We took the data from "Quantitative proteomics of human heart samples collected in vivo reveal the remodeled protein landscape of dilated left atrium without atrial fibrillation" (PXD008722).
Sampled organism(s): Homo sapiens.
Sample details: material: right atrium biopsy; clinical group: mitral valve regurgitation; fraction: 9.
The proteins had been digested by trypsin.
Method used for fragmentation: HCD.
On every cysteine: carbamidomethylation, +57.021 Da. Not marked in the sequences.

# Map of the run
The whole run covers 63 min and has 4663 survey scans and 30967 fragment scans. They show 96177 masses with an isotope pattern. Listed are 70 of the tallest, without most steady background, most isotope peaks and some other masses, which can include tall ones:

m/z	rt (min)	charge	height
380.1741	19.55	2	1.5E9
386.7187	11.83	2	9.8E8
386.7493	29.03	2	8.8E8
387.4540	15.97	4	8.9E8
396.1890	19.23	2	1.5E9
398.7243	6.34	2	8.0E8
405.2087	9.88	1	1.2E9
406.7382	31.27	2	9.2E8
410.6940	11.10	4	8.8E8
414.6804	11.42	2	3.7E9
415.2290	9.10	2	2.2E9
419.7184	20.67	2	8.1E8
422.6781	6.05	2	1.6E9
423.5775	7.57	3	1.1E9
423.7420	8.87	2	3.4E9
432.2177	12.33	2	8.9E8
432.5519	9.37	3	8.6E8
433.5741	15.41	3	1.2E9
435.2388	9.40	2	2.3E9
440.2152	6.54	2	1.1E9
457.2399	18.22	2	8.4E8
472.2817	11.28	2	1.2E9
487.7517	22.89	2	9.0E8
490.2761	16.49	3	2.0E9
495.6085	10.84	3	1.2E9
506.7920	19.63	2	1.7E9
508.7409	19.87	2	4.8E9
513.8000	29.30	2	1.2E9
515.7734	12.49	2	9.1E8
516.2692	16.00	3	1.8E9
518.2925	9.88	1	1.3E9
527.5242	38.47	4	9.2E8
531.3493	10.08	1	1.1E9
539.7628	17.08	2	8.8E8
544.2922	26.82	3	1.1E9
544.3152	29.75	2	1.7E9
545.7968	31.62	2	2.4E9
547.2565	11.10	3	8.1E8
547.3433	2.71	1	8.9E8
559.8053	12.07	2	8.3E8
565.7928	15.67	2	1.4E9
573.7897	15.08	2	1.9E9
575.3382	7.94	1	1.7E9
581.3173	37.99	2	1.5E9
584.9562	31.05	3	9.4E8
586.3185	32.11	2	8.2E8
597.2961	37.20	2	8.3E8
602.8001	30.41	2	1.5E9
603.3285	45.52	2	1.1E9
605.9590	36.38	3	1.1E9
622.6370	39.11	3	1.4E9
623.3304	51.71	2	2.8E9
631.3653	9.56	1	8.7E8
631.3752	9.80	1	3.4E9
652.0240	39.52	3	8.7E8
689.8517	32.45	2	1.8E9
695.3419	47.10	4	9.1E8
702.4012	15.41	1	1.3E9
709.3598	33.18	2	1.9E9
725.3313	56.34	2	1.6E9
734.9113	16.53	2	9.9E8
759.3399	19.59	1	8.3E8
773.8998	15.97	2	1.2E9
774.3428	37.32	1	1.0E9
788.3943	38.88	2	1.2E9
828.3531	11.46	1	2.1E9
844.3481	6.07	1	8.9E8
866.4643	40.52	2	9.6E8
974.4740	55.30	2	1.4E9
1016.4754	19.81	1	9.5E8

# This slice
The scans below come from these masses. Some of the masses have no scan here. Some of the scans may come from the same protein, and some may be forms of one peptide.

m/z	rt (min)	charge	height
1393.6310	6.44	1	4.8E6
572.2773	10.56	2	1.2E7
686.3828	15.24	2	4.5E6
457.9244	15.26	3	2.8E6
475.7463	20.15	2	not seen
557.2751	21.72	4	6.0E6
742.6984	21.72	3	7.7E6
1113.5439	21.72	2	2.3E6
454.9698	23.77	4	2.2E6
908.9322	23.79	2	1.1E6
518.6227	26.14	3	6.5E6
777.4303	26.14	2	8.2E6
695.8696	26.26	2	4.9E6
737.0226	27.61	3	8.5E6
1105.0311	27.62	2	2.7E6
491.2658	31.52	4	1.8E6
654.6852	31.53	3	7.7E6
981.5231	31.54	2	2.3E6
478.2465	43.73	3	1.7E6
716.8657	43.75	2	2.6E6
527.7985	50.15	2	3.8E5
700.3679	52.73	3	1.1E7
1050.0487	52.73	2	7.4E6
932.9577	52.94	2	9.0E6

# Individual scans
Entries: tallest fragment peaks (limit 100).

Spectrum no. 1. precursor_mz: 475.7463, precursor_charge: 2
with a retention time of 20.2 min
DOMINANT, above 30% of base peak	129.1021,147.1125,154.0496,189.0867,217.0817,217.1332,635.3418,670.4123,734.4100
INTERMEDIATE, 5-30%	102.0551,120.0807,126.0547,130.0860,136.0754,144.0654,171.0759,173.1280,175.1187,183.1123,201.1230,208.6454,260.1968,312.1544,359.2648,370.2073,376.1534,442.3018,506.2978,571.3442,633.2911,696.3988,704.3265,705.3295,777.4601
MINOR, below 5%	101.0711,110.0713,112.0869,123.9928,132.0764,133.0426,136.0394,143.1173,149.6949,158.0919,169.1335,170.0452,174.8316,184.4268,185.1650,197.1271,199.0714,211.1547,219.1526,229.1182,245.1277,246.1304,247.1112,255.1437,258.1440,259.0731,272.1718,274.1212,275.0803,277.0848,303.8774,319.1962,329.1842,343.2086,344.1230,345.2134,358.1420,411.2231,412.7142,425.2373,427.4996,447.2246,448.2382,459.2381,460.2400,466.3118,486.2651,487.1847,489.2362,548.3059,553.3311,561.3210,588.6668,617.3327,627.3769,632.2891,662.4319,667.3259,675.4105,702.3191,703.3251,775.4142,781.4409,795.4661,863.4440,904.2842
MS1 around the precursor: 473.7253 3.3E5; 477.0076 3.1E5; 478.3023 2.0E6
Peak assignments:
189.0867 a2
217.0817 b2
670.4123 y6-CH4SO
734.4100 y6
129.1021 y1-H2O
147.1125 y1
635.3418 y5
376.1534 internal-VEM[+15.9949]
130.0860 y1-NH3
260.1968 y2
571.3442 y5-CH4SO
506.2978 y4
102.0551 imm E
442.3018 y4-CH4SO
359.2648 y3
358.1420 internal-VEM[+15.9949]-H2O
617.3327 y5-H2O
199.0714 b2-H2O
489.2362 internal-EM[+15.9949]VI
Candidate peptides:
- SEVEM[+15.9949]VIK | 99%
Probably mixed in: RVPIPVDR/2 at m/z 476.29, with y1 175.1187, b4 466.3118, y4 486.2651, b6 662.4319, y6 696.3988, b7 777.4601, y7 795.4661

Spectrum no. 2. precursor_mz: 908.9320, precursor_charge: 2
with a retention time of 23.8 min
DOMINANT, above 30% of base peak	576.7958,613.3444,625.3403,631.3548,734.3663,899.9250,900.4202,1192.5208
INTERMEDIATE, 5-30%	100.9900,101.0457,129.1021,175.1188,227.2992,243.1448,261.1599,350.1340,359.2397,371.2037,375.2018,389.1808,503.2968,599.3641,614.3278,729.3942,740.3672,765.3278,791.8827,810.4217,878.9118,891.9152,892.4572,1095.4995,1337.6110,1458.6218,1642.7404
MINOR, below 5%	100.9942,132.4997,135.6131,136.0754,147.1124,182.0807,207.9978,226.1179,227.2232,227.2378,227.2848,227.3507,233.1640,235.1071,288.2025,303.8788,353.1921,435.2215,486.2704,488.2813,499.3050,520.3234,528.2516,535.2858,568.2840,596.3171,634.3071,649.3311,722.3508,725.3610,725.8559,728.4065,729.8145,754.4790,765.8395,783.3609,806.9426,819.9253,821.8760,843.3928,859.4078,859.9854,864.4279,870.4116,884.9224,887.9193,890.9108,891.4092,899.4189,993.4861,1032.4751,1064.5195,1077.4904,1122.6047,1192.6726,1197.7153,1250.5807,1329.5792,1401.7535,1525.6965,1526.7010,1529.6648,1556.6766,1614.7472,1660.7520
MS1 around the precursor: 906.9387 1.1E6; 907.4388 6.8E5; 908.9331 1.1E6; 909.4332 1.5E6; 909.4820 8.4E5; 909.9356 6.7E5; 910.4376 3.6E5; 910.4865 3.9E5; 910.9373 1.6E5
Peak assignments:
576.7958 y10²⁺
734.3663 y13²⁺
625.3403 y5
900.4202 precursor-NH3²⁺
1192.5208 b11
899.9250 precursor-H2O²⁺
175.1188 y1
359.2397 y3
1642.7404 b15
1458.6218 b13
350.1340 b3
791.8827 y14²⁺
740.3672 y6
1337.6110 y12-NH3
765.3278 b14²⁺
725.8559 y13-NH3²⁺
725.3610 y13-H2O²⁺
729.8145 b13²⁺
1614.7472 a15
1064.5195 y9-NH3
634.3071 y11²⁺
1329.5792 b12
136.0754 imm Y
821.8760 b15²⁺
568.2840 y10-NH3²⁺
993.4861 y8-NH3
783.3609 y14-NH3²⁺
288.2025 y2
1250.5807 y11-NH3
722.3508 y6-H2O
488.2813 y4
1529.6648 b14
1077.4904 b10
235.1071 b2
Candidate peptides:
- YADLSDAANRN[+0.9840]HEALR | 99%

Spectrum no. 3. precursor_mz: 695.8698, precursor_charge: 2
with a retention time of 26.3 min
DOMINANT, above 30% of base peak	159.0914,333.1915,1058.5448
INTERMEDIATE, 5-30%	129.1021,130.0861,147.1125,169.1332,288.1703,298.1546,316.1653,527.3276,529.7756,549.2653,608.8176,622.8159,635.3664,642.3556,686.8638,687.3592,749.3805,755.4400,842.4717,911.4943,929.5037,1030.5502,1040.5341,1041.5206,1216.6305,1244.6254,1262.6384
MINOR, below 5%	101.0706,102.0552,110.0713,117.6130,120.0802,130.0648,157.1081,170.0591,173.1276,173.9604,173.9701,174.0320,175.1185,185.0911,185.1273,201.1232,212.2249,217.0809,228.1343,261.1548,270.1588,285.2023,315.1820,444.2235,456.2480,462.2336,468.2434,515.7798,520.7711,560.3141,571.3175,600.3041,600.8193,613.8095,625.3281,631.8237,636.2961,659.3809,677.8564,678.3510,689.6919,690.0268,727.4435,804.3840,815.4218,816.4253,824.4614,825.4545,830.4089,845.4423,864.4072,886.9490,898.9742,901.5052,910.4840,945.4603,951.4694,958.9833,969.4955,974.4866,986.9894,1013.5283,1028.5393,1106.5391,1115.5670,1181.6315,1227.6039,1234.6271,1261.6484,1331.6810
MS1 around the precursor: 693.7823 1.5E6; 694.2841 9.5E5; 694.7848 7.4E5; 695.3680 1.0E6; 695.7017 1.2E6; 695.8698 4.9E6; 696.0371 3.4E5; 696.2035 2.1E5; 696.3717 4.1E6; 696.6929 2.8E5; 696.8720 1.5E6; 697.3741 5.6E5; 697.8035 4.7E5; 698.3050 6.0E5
Peak assignments:
1058.5448 b9
333.1915 y2
159.0914 imm W
147.1125 y1
642.3556 b5
129.1021 y1-H2O
1030.5502 a9
1244.6254 b10
687.3592 precursor-NH3²⁺
130.0861 y1-NH3
1216.6305 a10
686.8638 precursor-H2O²⁺
749.3805 y6
1041.5206 b9-NH3
316.1653 y2-NH3
929.5037 b8
608.8176 y10-H2O²⁺
529.7756 b9²⁺
842.4717 b7
755.4400 b6
1040.5341 b9-H2O
622.8159 b10²⁺
911.4943 b8-H2O
549.2653 y4
527.3276 b4
636.2961 y5
444.2235 y3-H2O
520.7711 b9-H2O²⁺
824.4614 b7-H2O
315.1820 y2-H2O
1234.6271 y10
864.4072 y7
462.2336 y3
901.5052 a8
102.0552 imm E
625.3281 b5-NH3
1106.5391 y9
201.1232 internal-LS
1227.6039 b10-NH3
217.0809 internal-SE
613.8095 b10-H2O²⁺
173.1276 internal-LS-CO
285.2023 b2
727.4435 a6
456.2480 b8-H2O²⁺
Candidate peptides:
- RKLEDLSSEWK | 99%

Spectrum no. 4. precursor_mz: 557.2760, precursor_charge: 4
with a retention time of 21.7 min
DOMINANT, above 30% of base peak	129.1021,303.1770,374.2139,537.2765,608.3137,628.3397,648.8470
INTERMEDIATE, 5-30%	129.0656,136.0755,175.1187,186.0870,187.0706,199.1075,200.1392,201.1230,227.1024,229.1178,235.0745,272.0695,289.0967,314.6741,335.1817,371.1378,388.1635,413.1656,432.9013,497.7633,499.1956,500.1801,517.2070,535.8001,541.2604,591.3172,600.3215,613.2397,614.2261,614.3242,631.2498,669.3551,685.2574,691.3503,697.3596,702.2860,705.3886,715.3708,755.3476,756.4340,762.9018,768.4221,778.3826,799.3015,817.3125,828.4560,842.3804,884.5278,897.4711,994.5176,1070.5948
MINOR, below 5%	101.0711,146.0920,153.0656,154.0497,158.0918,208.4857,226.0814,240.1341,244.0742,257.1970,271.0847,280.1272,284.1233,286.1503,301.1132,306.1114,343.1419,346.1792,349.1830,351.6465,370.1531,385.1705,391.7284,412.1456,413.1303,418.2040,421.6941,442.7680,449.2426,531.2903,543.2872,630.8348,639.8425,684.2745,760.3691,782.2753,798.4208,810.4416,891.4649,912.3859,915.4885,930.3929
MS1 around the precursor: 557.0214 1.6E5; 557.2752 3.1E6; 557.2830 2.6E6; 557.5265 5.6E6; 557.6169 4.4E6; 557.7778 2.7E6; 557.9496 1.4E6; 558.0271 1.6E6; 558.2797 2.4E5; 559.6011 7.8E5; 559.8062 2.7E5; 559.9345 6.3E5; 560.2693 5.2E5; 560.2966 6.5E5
Peak assignments:
303.1770 y2
648.8470 y11²⁺
628.3397 y5
432.9013 y11³⁺
799.3015 b7-H2O
817.3125 b7
272.0695 b2-NH3
535.8001 y9²⁺
600.3215 y10²⁺
756.4340 y6
669.3551 internal-PEGEKK
631.2498 b5
371.1378 b3-NH3
685.2574 b6-NH3
413.1656 internal-PEGE
227.1024 internal-PE
705.3886 y12²⁺
541.2604 internal-PEGEK
388.1635 b3
199.1075 internal-PE-CO
884.5278 y7
314.6741 y5²⁺
613.2397 b5-H2O
1070.5948 y9
175.1187 y1
762.9018 y13²⁺
517.2070 b4
289.0967 b2
201.1230 internal-VE-CO
591.3172 y10-H2O²⁺
187.0706 internal-AD
702.2860 b6
614.2261 b5-NH3
499.1956 b4-H2O
500.1801 b4-NH3
186.0870 internal-NA
229.1178 internal-VE
286.1503 y2-NH3
418.2040 y3
284.1233 internal-PEG
257.1970 internal-KK
370.1531 b3-H2O
798.4208 y14²⁺
684.2745 b6-H2O
912.3859 b8-H2O
271.0847 b2-H2O
301.1132 internal-NAD
531.2903 y4
442.7680 y7²⁺
101.0711 a1
639.8425 y11-H2O²⁺
930.3929 b8
158.0918 y1-NH3
Candidate peptides:
- QCVENADLPEGEKKPIDQR | 99%
Probably mixed in: AKAGAGSATLSM[+15.9949]AYAGAR/3 at m/z 557.28, with b2 200.1392, y4 374.2139, y5 537.2765, b7 543.2872, y6 608.3137, b8 614.3242, b9 715.3708, y7 755.3476, b10 828.4560, y8 842.3804, b11 915.4885

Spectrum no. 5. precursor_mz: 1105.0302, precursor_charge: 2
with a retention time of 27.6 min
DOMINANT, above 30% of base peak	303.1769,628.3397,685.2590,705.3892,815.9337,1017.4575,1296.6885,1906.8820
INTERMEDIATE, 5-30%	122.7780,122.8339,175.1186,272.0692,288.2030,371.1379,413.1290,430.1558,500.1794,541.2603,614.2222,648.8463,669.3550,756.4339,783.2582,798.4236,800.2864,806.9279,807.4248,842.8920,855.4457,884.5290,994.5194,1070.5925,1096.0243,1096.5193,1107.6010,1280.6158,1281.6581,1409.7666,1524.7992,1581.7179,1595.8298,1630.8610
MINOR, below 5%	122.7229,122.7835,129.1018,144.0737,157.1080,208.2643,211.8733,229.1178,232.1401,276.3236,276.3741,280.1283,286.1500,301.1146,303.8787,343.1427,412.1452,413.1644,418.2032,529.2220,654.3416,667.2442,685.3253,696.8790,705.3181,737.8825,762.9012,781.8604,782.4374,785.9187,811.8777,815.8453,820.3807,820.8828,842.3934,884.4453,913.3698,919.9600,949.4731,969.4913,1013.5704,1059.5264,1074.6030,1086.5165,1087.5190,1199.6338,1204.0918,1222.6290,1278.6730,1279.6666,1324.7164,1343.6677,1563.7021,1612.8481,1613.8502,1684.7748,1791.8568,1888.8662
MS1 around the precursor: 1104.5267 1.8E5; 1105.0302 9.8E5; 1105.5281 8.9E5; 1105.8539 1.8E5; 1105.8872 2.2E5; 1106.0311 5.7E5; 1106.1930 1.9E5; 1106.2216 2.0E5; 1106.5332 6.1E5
Compared with scan 4, this peptide measures about 17.03 Da lighter. Shared peaks include that scan's y5, y6, y7, y9, y11²⁺, y12²⁺, y13²⁺ and y14²⁺. Shifted by that mass: scan 4's b2 to 272.0692, b3 to 371.1379, b4 to 500.1794, b5 to 614.2222, b6 to 685.2590.
Peak assignments:
303.1769 y2
1296.6885 y11
628.3397 y5
705.3892 y12²⁺
1906.8820 b17
685.2590 b6
1581.7179 b14
1096.5193 precursor-NH3²⁺
371.1379 b3
648.8463 y11²⁺
756.4339 y6
800.2864 b7
1070.5925 y9
1409.7666 y12
884.5290 y7
500.1794 b4
175.1186 y1
1096.0243 precursor-H2O²⁺
1524.7992 y13
614.2222 b5
783.2582 b7-NH3
798.4236 y14²⁺
541.2603 internal-PEGEK
272.0692 b2
855.4457 y15²⁺
430.1558 internal-ENAD
669.3550 internal-PEGEKK
1595.8298 y14
1199.6338 y10
919.9600 y16²⁺
1279.6666 y11-NH3
343.1427 a3
301.1146 internal-NAD
418.2032 y3
286.1500 y2-NH3
229.1178 internal-VE
762.9012 y13²⁺
1888.8662 b17-H2O
1791.8568 b16
696.8790 y12-NH3²⁺
413.1644 internal-PEGE
1563.7021 b14-H2O
667.2442 b6-H2O
913.3698 b8
1278.6730 y11-H2O
1013.5704 y8
969.4913 y17²⁺
157.1080 y1-H2O
Candidate peptides:
- [-17.0265]-QCVENADLPEGEKKPIDQR | 99%

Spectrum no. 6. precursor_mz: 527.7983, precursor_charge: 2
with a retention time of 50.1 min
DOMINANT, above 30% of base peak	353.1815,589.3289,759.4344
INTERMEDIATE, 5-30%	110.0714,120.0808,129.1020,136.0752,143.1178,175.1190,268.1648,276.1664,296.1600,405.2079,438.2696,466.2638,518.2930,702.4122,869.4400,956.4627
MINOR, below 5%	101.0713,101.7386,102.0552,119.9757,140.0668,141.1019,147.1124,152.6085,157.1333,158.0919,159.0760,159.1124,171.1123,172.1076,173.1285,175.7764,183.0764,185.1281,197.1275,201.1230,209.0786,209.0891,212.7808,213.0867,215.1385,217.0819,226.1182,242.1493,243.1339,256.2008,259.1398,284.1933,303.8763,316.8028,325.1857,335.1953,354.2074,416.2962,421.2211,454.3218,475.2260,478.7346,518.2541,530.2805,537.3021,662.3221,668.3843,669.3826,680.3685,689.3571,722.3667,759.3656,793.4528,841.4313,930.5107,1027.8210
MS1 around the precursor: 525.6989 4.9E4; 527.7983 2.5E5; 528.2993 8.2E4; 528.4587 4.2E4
Peak assignments:
589.3289 y5
353.1815 b4
759.4344 y7
296.1600 b3
518.2930 y4
276.1664 y2
143.1178 internal-IG-CO
175.1190 y1
268.1648 a3
405.2079 y3
438.2696 a5
702.4122 y6
466.2638 b5
102.0552 imm E
171.1123 internal-IG
243.1339 internal-LE
157.1333 internal-AI-CO
183.0764 b2
158.0919 y1-NH3
259.1398 y2-NH3
185.1281 internal-AI
101.0713 imm Q
242.1493 internal-AIG
537.3021 b6
215.1385 internal-LE-CO
325.1857 a4
Candidate peptides:
- [-17.0265]-QAIGIALETR | 99%

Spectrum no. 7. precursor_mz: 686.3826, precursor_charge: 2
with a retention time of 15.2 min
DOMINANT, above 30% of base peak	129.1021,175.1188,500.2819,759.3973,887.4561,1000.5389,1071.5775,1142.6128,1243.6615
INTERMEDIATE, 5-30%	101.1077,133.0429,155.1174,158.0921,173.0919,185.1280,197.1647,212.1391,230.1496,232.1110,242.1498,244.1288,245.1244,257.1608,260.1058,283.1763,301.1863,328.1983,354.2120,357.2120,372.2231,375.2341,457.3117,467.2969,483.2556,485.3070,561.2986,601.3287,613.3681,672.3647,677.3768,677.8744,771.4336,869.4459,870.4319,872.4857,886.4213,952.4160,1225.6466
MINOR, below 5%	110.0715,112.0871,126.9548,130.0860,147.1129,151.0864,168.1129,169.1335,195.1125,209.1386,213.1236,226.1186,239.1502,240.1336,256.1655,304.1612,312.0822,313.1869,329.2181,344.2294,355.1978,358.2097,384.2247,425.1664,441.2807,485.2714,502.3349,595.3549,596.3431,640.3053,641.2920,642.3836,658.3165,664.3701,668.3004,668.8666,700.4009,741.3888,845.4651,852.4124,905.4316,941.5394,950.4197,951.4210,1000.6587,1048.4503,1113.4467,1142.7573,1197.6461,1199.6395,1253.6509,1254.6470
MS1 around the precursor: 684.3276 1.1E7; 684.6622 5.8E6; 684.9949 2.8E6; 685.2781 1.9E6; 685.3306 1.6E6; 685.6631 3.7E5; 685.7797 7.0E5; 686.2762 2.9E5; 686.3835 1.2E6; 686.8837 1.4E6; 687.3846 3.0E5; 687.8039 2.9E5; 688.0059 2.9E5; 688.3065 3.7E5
Peak assignments:
887.4561 y8
759.3973 y7
1142.6128 y11
1000.5389 y9
1243.6615 y12
1071.5775 y10
175.1188 y1
500.2819 y4
672.3647 y6
677.8744 precursor-NH3²⁺
485.3070 b5
601.3287 y5
870.4319 y8-NH3
244.1288 internal-TAA
677.3768 precursor-H2O²⁺
457.3117 a5
230.1496 b2
372.2231 b4
483.2556 y4-NH3
869.4459 y8-H2O
613.3681 b6
212.1391 b2-H2O
1225.6466 y12-H2O
301.1863 b3
467.2969 b5-H2O
872.4857 b9
101.1077 a1
771.4336 b8
242.1498 internal-LQ
185.1280 internal-AL
173.0919 internal-TA
354.2120 b4-H2O
357.2120 internal-TAAL
158.0921 y1-NH3
283.1763 b3-H2O
596.3431 b6-NH3
256.1655 internal-AAL
1197.6461 b12
344.2294 a4
355.1978 b4-NH3
112.0871 imm R-NH3
304.1612 y2
741.3888 y7-H2O
485.2714 b10²⁺
700.4009 b7
213.1236 b2-NH3
595.3549 b6-H2O
226.1186 internal-TAA-H2O
384.2247 internal-AALQ
313.1869 internal-ALQ
Candidate peptides:
- KTAALQSATPVER | 99%

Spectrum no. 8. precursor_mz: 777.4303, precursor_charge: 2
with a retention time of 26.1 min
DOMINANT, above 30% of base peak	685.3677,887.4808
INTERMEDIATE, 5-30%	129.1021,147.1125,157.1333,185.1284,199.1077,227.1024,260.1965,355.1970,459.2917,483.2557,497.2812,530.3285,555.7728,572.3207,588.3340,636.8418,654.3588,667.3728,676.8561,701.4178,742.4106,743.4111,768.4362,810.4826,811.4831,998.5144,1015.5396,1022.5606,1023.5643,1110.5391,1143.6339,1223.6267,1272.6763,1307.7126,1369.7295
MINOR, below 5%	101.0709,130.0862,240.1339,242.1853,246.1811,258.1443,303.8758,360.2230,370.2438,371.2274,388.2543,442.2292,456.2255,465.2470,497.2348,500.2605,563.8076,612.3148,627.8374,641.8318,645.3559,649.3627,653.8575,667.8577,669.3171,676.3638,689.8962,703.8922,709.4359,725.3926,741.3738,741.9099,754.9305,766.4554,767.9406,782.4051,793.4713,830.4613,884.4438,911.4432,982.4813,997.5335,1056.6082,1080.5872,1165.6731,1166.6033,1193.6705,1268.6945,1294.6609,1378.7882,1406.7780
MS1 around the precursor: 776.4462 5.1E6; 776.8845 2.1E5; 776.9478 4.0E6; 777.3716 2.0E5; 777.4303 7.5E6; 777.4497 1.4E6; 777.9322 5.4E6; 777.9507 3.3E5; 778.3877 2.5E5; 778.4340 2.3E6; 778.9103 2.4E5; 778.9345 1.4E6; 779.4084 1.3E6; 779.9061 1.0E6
Peak assignments:
685.3677 y12²⁺
887.4808 y8
1015.5396 y9
572.3207 y10²⁺
1369.7295 y12
129.1021 y1-H2O
355.1970 internal-PEK
157.1333 a2
227.1024 internal-PE
1143.6339 y10
998.5144 y9-NH3
147.1125 y1
459.2917 y4
483.2557 internal-PEKQ
260.1965 y2
701.4178 y6
199.1077 internal-PE-CO
676.8561 y12-NH3²⁺
588.3340 y5
1272.6763 y11
667.3728 b6
636.8418 y11²⁺
185.1284 b2
997.5335 y9-H2O
676.3638 y12-H2O²⁺
240.1339 internal-EK-H2O
130.0862 y1-NH3
830.4613 y7
741.9099 y13²⁺
1294.6609 b12
388.2543 y3
669.3171 internal-PEKQGE
1166.6033 b11
627.8374 y11-H2O²⁺
370.2438 y3-H2O
649.3627 b6-H2O
258.1443 internal-EK
442.2292 internal-IEAQ
242.1853 y2-H2O
563.8076 y10-NH3²⁺
371.2274 y3-NH3
101.0709 imm Q
Candidate peptides:
- ALPEKQGEIEAQIK | 99%

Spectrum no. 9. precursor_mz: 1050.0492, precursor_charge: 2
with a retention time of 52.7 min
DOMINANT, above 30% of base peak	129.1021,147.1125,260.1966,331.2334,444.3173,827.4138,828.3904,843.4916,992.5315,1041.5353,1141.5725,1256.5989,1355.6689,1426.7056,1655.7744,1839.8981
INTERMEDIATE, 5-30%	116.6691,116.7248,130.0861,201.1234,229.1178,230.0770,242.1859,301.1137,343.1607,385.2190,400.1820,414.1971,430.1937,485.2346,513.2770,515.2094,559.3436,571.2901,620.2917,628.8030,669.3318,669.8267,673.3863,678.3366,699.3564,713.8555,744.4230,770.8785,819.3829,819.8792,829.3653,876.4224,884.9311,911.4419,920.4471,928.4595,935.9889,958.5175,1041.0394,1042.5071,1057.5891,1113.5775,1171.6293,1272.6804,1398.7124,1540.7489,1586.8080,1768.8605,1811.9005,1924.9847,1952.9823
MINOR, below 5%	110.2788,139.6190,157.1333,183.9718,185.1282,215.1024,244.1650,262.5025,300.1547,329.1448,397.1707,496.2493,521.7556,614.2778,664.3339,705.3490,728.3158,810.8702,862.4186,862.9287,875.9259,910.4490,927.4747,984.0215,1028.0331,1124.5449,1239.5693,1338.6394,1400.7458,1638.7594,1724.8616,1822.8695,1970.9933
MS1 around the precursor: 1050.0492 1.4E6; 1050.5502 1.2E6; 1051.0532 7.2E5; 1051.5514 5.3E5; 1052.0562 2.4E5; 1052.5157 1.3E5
Peak assignments:
1256.5989 b10
992.5315 y17²⁺
1655.7744 b14
260.1966 y2
1141.5725 b9
1355.6689 b11
331.2334 y3
444.3173 y4
147.1125 y1
1041.5353 precursor-NH3²⁺
828.3904 b14²⁺
843.4916 y8
827.4138 b6
1839.8981 b16
1426.7056 b12
129.1021 y1-H2O
744.4230 y7
628.8030 b10²⁺
1042.5071 b8
958.5175 y9
1768.8605 b15
130.0861 y1-NH3
301.1137 internal-AND
678.3366 b11²⁺
928.4595 b7
673.3863 y6
819.8792 b14-NH3²⁺
1540.7489 b13
1952.9823 b17
385.2190 b3
699.3564 b5
1041.0394 precursor-H2O²⁺
1113.5775 a9
559.3436 y5
1272.6804 y12
343.1607 internal-NDL
713.8555 b12²⁺
571.2901 b9²⁺
513.2770 b4
242.1859 y2-H2O
414.1971 internal-ANDL
884.9311 b15²⁺
400.1820 internal-DVAN
876.4224 b15-NH3²⁺
1811.9005 a16
1171.6293 y11
819.3829 b14-H2O²⁺
620.2917 b10-NH3²⁺
911.4419 b7-NH3
920.4471 b16²⁺
1924.9847 a17
935.9889 y16²⁺
201.1234 a2
1398.7124 a12
770.8785 b13²⁺
230.0770 internal-ND
1057.5891 y10
669.8267 b11-NH3²⁺
229.1178 b2
430.1937 internal-TNVD
669.3318 b11-H2O²⁺
1586.8080 y14
1638.7594 b14-NH3
300.1547 internal-DLA
1400.7458 y13
705.3490 b12-NH3²⁺
927.4747 y16-NH3²⁺
185.1282 internal-LA
1239.5693 b10-NH3
215.1024 internal-VD
496.2493 b4-NH3
1338.6394 b11-NH3
910.4490 b7-H2O
1124.5449 b9-NH3
984.0215 y17-NH3²⁺
875.9259 b15-H2O²⁺
157.1333 internal-LA-CO
329.1448 internal-NVD
1822.8695 b16-NH3
Candidate peptides:
- DLRQWQTNVDVANDLALK | 99%

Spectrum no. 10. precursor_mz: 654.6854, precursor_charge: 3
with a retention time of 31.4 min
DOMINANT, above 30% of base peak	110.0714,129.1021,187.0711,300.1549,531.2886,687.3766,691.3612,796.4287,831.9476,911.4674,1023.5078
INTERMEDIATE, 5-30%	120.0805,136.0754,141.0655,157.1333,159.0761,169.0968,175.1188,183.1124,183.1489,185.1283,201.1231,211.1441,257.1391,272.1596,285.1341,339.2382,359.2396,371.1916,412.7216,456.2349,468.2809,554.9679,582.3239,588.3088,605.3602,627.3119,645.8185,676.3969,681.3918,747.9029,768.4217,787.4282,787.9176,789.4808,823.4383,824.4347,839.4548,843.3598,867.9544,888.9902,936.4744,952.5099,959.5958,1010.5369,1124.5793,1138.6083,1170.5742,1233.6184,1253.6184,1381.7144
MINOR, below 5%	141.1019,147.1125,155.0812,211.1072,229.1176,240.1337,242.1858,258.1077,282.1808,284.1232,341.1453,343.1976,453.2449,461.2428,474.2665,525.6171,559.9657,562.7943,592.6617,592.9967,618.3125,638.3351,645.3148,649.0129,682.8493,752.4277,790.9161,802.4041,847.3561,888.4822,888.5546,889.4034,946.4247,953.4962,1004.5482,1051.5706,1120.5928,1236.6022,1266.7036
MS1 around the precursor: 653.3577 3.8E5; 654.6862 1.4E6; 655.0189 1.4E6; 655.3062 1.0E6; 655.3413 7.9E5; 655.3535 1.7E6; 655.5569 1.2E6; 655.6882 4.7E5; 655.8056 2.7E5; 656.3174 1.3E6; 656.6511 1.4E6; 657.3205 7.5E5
Peak assignments:
796.4287 y14²⁺
300.1549 b3
911.4674 y8
831.9476 y15²⁺
691.3612 y12²⁺
187.0711 b2
110.0714 imm H
687.3766 y6
588.3088 y5
824.4347 y7
1253.6184 y11
554.9679 y15³⁺
1124.5793 y10
359.2396 y3
201.1231 internal-DL-CO
747.9029 y13²⁺
159.0761 a2
175.1188 y1
183.1489 internal-PL-CO
787.9176 y14-NH3²⁺
272.1596 a3
681.3918 internal-PLKENV
1010.5369 y9
412.7216 y7²⁺
339.2382 internal-PLK
185.1283 internal-IA
627.3119 y11²⁺
371.1916 b4
157.1333 internal-IA-CO
823.4383 y15-NH3²⁺
211.1441 internal-PL
1381.7144 y12
456.2349 y8²⁺
952.5099 b9
1138.6083 b11
169.0968 internal-AP
888.9902 y16²⁺ 13C
787.4282 y14-H2O²⁺
468.2809 internal-PLKE
582.3239 internal-PLKEN
638.3351 b12²⁺
474.2665 y4
888.4822 y16²⁺
141.1019 internal-AP-CO
592.9967 y16³⁺ 13C
242.1858 internal-LK
682.8493 y12-NH3²⁺
343.1976 a4
282.1808 internal-IAP
229.1176 internal-DL
562.7943 y10²⁺
802.4041 b15²⁺
1051.5706 b10
592.6617 y16³⁺
1236.6022 y11-NH3
618.3125 y11-H2O²⁺
649.0129 precursor-NH3³⁺
1120.5928 b11-H2O
Candidate peptides:
- GEIAPLKENVSHVNDLAR | 99%

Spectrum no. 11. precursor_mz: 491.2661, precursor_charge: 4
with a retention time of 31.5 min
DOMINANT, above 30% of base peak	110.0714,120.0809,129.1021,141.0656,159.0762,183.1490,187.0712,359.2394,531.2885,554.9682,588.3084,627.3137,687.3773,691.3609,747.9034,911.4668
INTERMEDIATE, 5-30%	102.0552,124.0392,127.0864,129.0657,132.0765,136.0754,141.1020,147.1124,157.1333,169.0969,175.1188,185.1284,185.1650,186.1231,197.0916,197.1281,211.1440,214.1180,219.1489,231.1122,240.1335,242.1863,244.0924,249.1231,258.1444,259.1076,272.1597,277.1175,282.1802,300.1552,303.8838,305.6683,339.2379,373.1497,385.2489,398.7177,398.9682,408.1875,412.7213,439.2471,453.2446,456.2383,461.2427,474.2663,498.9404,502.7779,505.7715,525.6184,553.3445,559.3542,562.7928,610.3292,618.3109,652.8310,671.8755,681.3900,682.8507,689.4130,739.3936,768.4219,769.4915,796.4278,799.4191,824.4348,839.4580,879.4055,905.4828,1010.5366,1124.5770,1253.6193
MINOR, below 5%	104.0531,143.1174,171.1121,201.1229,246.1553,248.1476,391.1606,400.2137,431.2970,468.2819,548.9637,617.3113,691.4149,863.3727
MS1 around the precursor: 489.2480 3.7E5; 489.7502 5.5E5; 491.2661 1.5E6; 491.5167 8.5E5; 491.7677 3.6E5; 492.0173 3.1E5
The same neutral mass as scan 10, at another charge and at about the same time. The peaks in common include that scan's y10, y10²⁺, y11, y11²⁺, y12²⁺, y13²⁺, y14²⁺ and y15³⁺.
Peak assignments:
531.2885 y14³⁺
691.3609 y12²⁺
159.0762 a2
187.0712 b2
588.3084 y5
183.1490 internal-PL-CO
687.3773 y6
911.4668 y8
554.9682 y15³⁺
747.9034 y13²⁺
359.2394 y3
627.3137 y11²⁺
110.0714 imm H
824.4348 y7
796.4278 y14²⁺
157.1333 internal-IA-CO
102.0552 imm E
300.1552 b3
175.1188 y1
185.1284 internal-IA
169.0969 internal-AP
412.7213 y7²⁺
141.1020 internal-AP-CO
211.1440 internal-PL
618.3109 y11-H2O²⁺
1124.5770 y10
456.2383 y8²⁺
498.9404 y13³⁺
562.7928 y10²⁺
1253.6193 y11
461.2427 y12³⁺
682.8507 y12-NH3²⁺
474.2663 y4
214.1180 internal-NV
258.1444 internal-KE
1010.5366 y9
240.1335 internal-KE-H2O
282.1802 internal-IAP
272.1597 a3
681.3900 internal-PLKENV
186.1231 internal-NV-CO
505.7715 y9²⁺
339.2379 internal-PLK
739.3936 y13-NH3²⁺
244.0924 internal-EN
242.1863 internal-LK
246.1553 y2
691.4149 b7-H2O
468.2819 internal-PLKE
Candidate peptides:
- GEIAPLKENVSHVNDLAR | 99%

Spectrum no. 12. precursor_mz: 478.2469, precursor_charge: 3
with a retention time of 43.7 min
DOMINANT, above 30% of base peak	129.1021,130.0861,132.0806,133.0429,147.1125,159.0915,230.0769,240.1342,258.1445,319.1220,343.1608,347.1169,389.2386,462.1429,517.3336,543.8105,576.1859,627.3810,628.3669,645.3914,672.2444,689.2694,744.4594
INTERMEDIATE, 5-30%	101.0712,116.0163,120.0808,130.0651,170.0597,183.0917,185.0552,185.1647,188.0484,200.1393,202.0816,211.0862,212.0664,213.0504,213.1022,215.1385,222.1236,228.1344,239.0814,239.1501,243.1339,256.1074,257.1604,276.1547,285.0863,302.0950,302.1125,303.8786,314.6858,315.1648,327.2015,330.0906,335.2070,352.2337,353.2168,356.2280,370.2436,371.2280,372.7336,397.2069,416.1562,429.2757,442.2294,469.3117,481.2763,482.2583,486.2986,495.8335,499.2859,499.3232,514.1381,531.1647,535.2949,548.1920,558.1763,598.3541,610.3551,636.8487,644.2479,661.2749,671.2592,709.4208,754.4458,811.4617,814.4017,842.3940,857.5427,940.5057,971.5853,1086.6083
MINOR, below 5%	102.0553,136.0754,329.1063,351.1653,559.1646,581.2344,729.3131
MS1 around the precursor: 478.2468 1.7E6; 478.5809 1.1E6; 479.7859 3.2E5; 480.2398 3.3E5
Peak assignments:
645.3914 y5
319.1220 a2
576.1859 b4
744.4594 y6
129.1021 y1-H2O
689.2694 b5
628.3669 y5-NH3
230.0769 internal-DN
133.0429 a1
147.1125 y1
543.8105 y9²⁺
130.0861 y1-NH3
389.2386 y3
517.3336 y4
627.3810 y5-H2O
347.1169 b2
159.0915 imm W
343.1608 internal-DNL
462.1429 b3
672.2444 b5-NH3
258.1445 y2-H2O
276.1547 y2
548.1920 a4
228.1344 internal-NL
671.2592 b5-H2O
101.0712 imm Q
661.2749 a5
499.2859 internal-QKLE
558.1763 b4-H2O
857.5427 y7
370.2436 internal-QKL
314.6858 y5-NH3²⁺
486.2986 y8²⁺
535.2949 y9-NH3²⁺
257.1604 internal-QK
469.3117 internal-LVQK
200.1393 internal-NL-CO
429.2757 y7²⁺
636.8487 y10²⁺
442.2294 internal-DNLV
372.7336 y6²⁺
416.1562 internal-WDN
1086.6083 y9
356.2280 internal-VQK
371.2280 y3-H2O
202.0816 internal-DN-CO
971.5853 y8
215.1385 internal-LE-CO
243.1339 internal-LE
499.3232 y4-H2O
327.2015 internal-NLV
302.1125 internal-WD
559.1646 b4-NH3
329.1063 b2-H2O
102.0553 imm E
Candidate peptides:
- CWDNLVQKLEK | 99%

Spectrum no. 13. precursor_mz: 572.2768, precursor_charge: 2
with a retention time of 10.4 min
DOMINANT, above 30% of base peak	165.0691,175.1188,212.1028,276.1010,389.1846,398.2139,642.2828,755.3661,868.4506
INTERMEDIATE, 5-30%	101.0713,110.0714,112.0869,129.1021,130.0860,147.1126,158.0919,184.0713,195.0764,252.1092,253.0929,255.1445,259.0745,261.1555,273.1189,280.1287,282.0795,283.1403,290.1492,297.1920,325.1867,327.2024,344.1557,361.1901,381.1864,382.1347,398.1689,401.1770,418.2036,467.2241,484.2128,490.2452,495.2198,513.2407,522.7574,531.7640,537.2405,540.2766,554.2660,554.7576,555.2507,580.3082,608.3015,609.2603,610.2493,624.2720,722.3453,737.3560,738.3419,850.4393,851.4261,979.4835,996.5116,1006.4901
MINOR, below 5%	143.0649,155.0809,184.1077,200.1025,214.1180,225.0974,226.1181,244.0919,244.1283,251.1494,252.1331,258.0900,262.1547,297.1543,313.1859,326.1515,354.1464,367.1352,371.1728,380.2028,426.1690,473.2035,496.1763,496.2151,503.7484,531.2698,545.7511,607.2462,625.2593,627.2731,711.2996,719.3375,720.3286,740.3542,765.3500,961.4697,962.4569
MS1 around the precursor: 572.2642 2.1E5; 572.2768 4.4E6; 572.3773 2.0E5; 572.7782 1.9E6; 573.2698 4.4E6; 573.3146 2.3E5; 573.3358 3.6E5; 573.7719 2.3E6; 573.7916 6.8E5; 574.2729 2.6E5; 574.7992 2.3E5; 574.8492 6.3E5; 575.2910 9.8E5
Peak assignments:
755.3661 y6
868.4506 y7
276.1010 b2
389.1846 b3
398.2139 y3
212.1028 b2-CH4SO
642.2828 y5
261.1555 y2
259.0745 b2-NH3
513.2407 y4
129.1021 y1-H2O
110.0714 imm H
325.1867 b3-CH4SO
979.4835 y8-NH3
253.0929 internal-DH
147.1126 y1
540.2766 precursor-CH4SO²⁺
101.0713 imm Q
737.3560 y6-H2O
738.3419 y6-NH3
624.2720 y5-H2O
850.4393 y7-H2O
495.2198 internal-LEDH
252.1092 internal-HN
851.4261 y7-NH3
130.0860 y1-NH3
361.1901 a3
490.2452 y8-NH3²⁺
381.1864 y3-NH3
996.5116 y8
382.1347 internal-EDH
258.0900 b2-H2O
625.2593 y5-NH3
225.0974 internal-DH-CO
244.1283 y2-NH3
496.1763 internal-EDHN
367.1352 internal-DHN
371.1728 b3-H2O
496.2151 y4-NH3
380.2028 y3-H2O
Candidate peptides:
- M[+15.9949]QILEDHNK | 99%

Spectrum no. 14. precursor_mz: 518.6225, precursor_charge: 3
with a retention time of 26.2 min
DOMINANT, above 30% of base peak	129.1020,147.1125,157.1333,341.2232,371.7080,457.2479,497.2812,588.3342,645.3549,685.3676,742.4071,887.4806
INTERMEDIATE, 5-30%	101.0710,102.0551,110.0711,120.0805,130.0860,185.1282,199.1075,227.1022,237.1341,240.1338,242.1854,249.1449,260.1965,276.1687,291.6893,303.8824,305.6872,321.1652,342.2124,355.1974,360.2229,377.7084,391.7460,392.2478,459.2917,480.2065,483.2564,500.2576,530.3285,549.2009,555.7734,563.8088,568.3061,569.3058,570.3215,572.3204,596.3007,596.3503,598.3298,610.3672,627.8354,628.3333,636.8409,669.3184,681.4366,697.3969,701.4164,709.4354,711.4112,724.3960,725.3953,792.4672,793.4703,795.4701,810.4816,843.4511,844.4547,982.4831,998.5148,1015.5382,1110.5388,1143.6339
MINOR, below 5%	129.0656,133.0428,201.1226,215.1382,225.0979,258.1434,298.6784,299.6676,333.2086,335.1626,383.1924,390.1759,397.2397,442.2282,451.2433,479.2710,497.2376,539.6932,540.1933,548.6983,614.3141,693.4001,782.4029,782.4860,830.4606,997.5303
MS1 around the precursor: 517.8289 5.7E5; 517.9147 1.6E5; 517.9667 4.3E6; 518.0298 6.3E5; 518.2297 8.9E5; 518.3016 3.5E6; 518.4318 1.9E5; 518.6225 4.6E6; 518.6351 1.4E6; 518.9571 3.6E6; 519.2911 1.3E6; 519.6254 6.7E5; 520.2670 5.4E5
Same neutral mass as scan 8, in a different charge state and at about the same time. Recurring here: that scan's y6, y7, y8, y9, y10, y10²⁺, y11²⁺ and y12²⁺.
Peak assignments:
157.1333 a2
129.1020 y1-H2O
457.2479 y12³⁺
685.3676 y12²⁺
588.3342 y5
147.1125 y1
887.4806 y8
185.1282 b2
572.3204 y10²⁺
701.4164 y6
459.2917 y4
1015.5382 y9
130.0860 y1-NH3
998.5148 y9-NH3
355.1974 internal-PEK
483.2564 internal-PEKQ
260.1965 y2
669.3184 internal-PEKQGE
1143.6339 y10
102.0551 imm E
636.8409 y11²⁺
628.3333 y11-NH3²⁺
101.0710 imm Q
724.3960 b7
570.3215 y5-H2O
627.8354 y11-H2O²⁺
242.1854 y2-H2O
563.8088 y10-NH3²⁺
830.4606 y7
442.2282 internal-IEAQ
997.5303 y9-H2O
Candidate peptides:
- ALPEKQGEIEAQIK | 99%

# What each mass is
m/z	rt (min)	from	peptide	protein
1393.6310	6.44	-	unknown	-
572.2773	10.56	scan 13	M[+15.9949]QILEDHNK	DMD (or a close relative)
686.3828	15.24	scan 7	KTAALQSATPVER	DMD
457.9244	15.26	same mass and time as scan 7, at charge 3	KTAALQSATPVER	DMD
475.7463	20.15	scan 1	SEVEM[+15.9949]VIK	DMD
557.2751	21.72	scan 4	QCVENADLPEGEKKPIDQR	PSMD1
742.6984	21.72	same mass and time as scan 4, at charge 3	QCVENADLPEGEKKPIDQR	PSMD1
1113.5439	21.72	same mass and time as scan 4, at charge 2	QCVENADLPEGEKKPIDQR	PSMD1
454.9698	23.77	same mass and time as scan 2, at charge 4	YADLSDAANRN[+0.9840]HEALR	PRPH
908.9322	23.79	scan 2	YADLSDAANRN[+0.9840]HEALR	PRPH
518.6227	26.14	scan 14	ALPEKQGEIEAQIK	DMD
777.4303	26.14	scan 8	ALPEKQGEIEAQIK	DMD
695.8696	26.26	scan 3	RKLEDLSSEWK	DMD
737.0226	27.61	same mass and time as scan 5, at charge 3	[-17.0265]-QCVENADLPEGEKKPIDQR	PSMD1
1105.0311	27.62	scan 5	[-17.0265]-QCVENADLPEGEKKPIDQR	PSMD1
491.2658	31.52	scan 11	GEIAPLKENVSHVNDLAR	DMD
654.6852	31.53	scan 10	GEIAPLKENVSHVNDLAR	DMD
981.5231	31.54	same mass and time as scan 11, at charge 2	GEIAPLKENVSHVNDLAR	DMD
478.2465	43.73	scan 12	CWDNLVQKLEK	DMD
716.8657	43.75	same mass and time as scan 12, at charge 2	CWDNLVQKLEK	DMD
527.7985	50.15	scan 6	[-17.0265]-QAIGIALETR	PSMD1
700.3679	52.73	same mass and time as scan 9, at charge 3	DLRQWQTNVDVANDLALK	DMD
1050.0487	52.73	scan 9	DLRQWQTNVDVANDLALK	DMD
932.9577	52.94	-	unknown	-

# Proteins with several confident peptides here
- Scans 1, 3, 7, 8, 9, 10, 11, 12, 13 and 14: 8 peptides of Dystrophin (DMD, P11532). These scans cover residues 650-660, 1517-1524, 2059-2071, 2308-2321, 2401-2411, 2629-2646, 2983-3000 and 3576-3584 of its 3685 residues. 1 of the peptides could also come from a close relative.
- Scans 4, 5 and 6: 2 peptides of 26S proteasome non-ATPase regulatory subunit 1 (PSMD1, Q99460). These scans cover residues 111-129 and 149-158 of its 953 residues.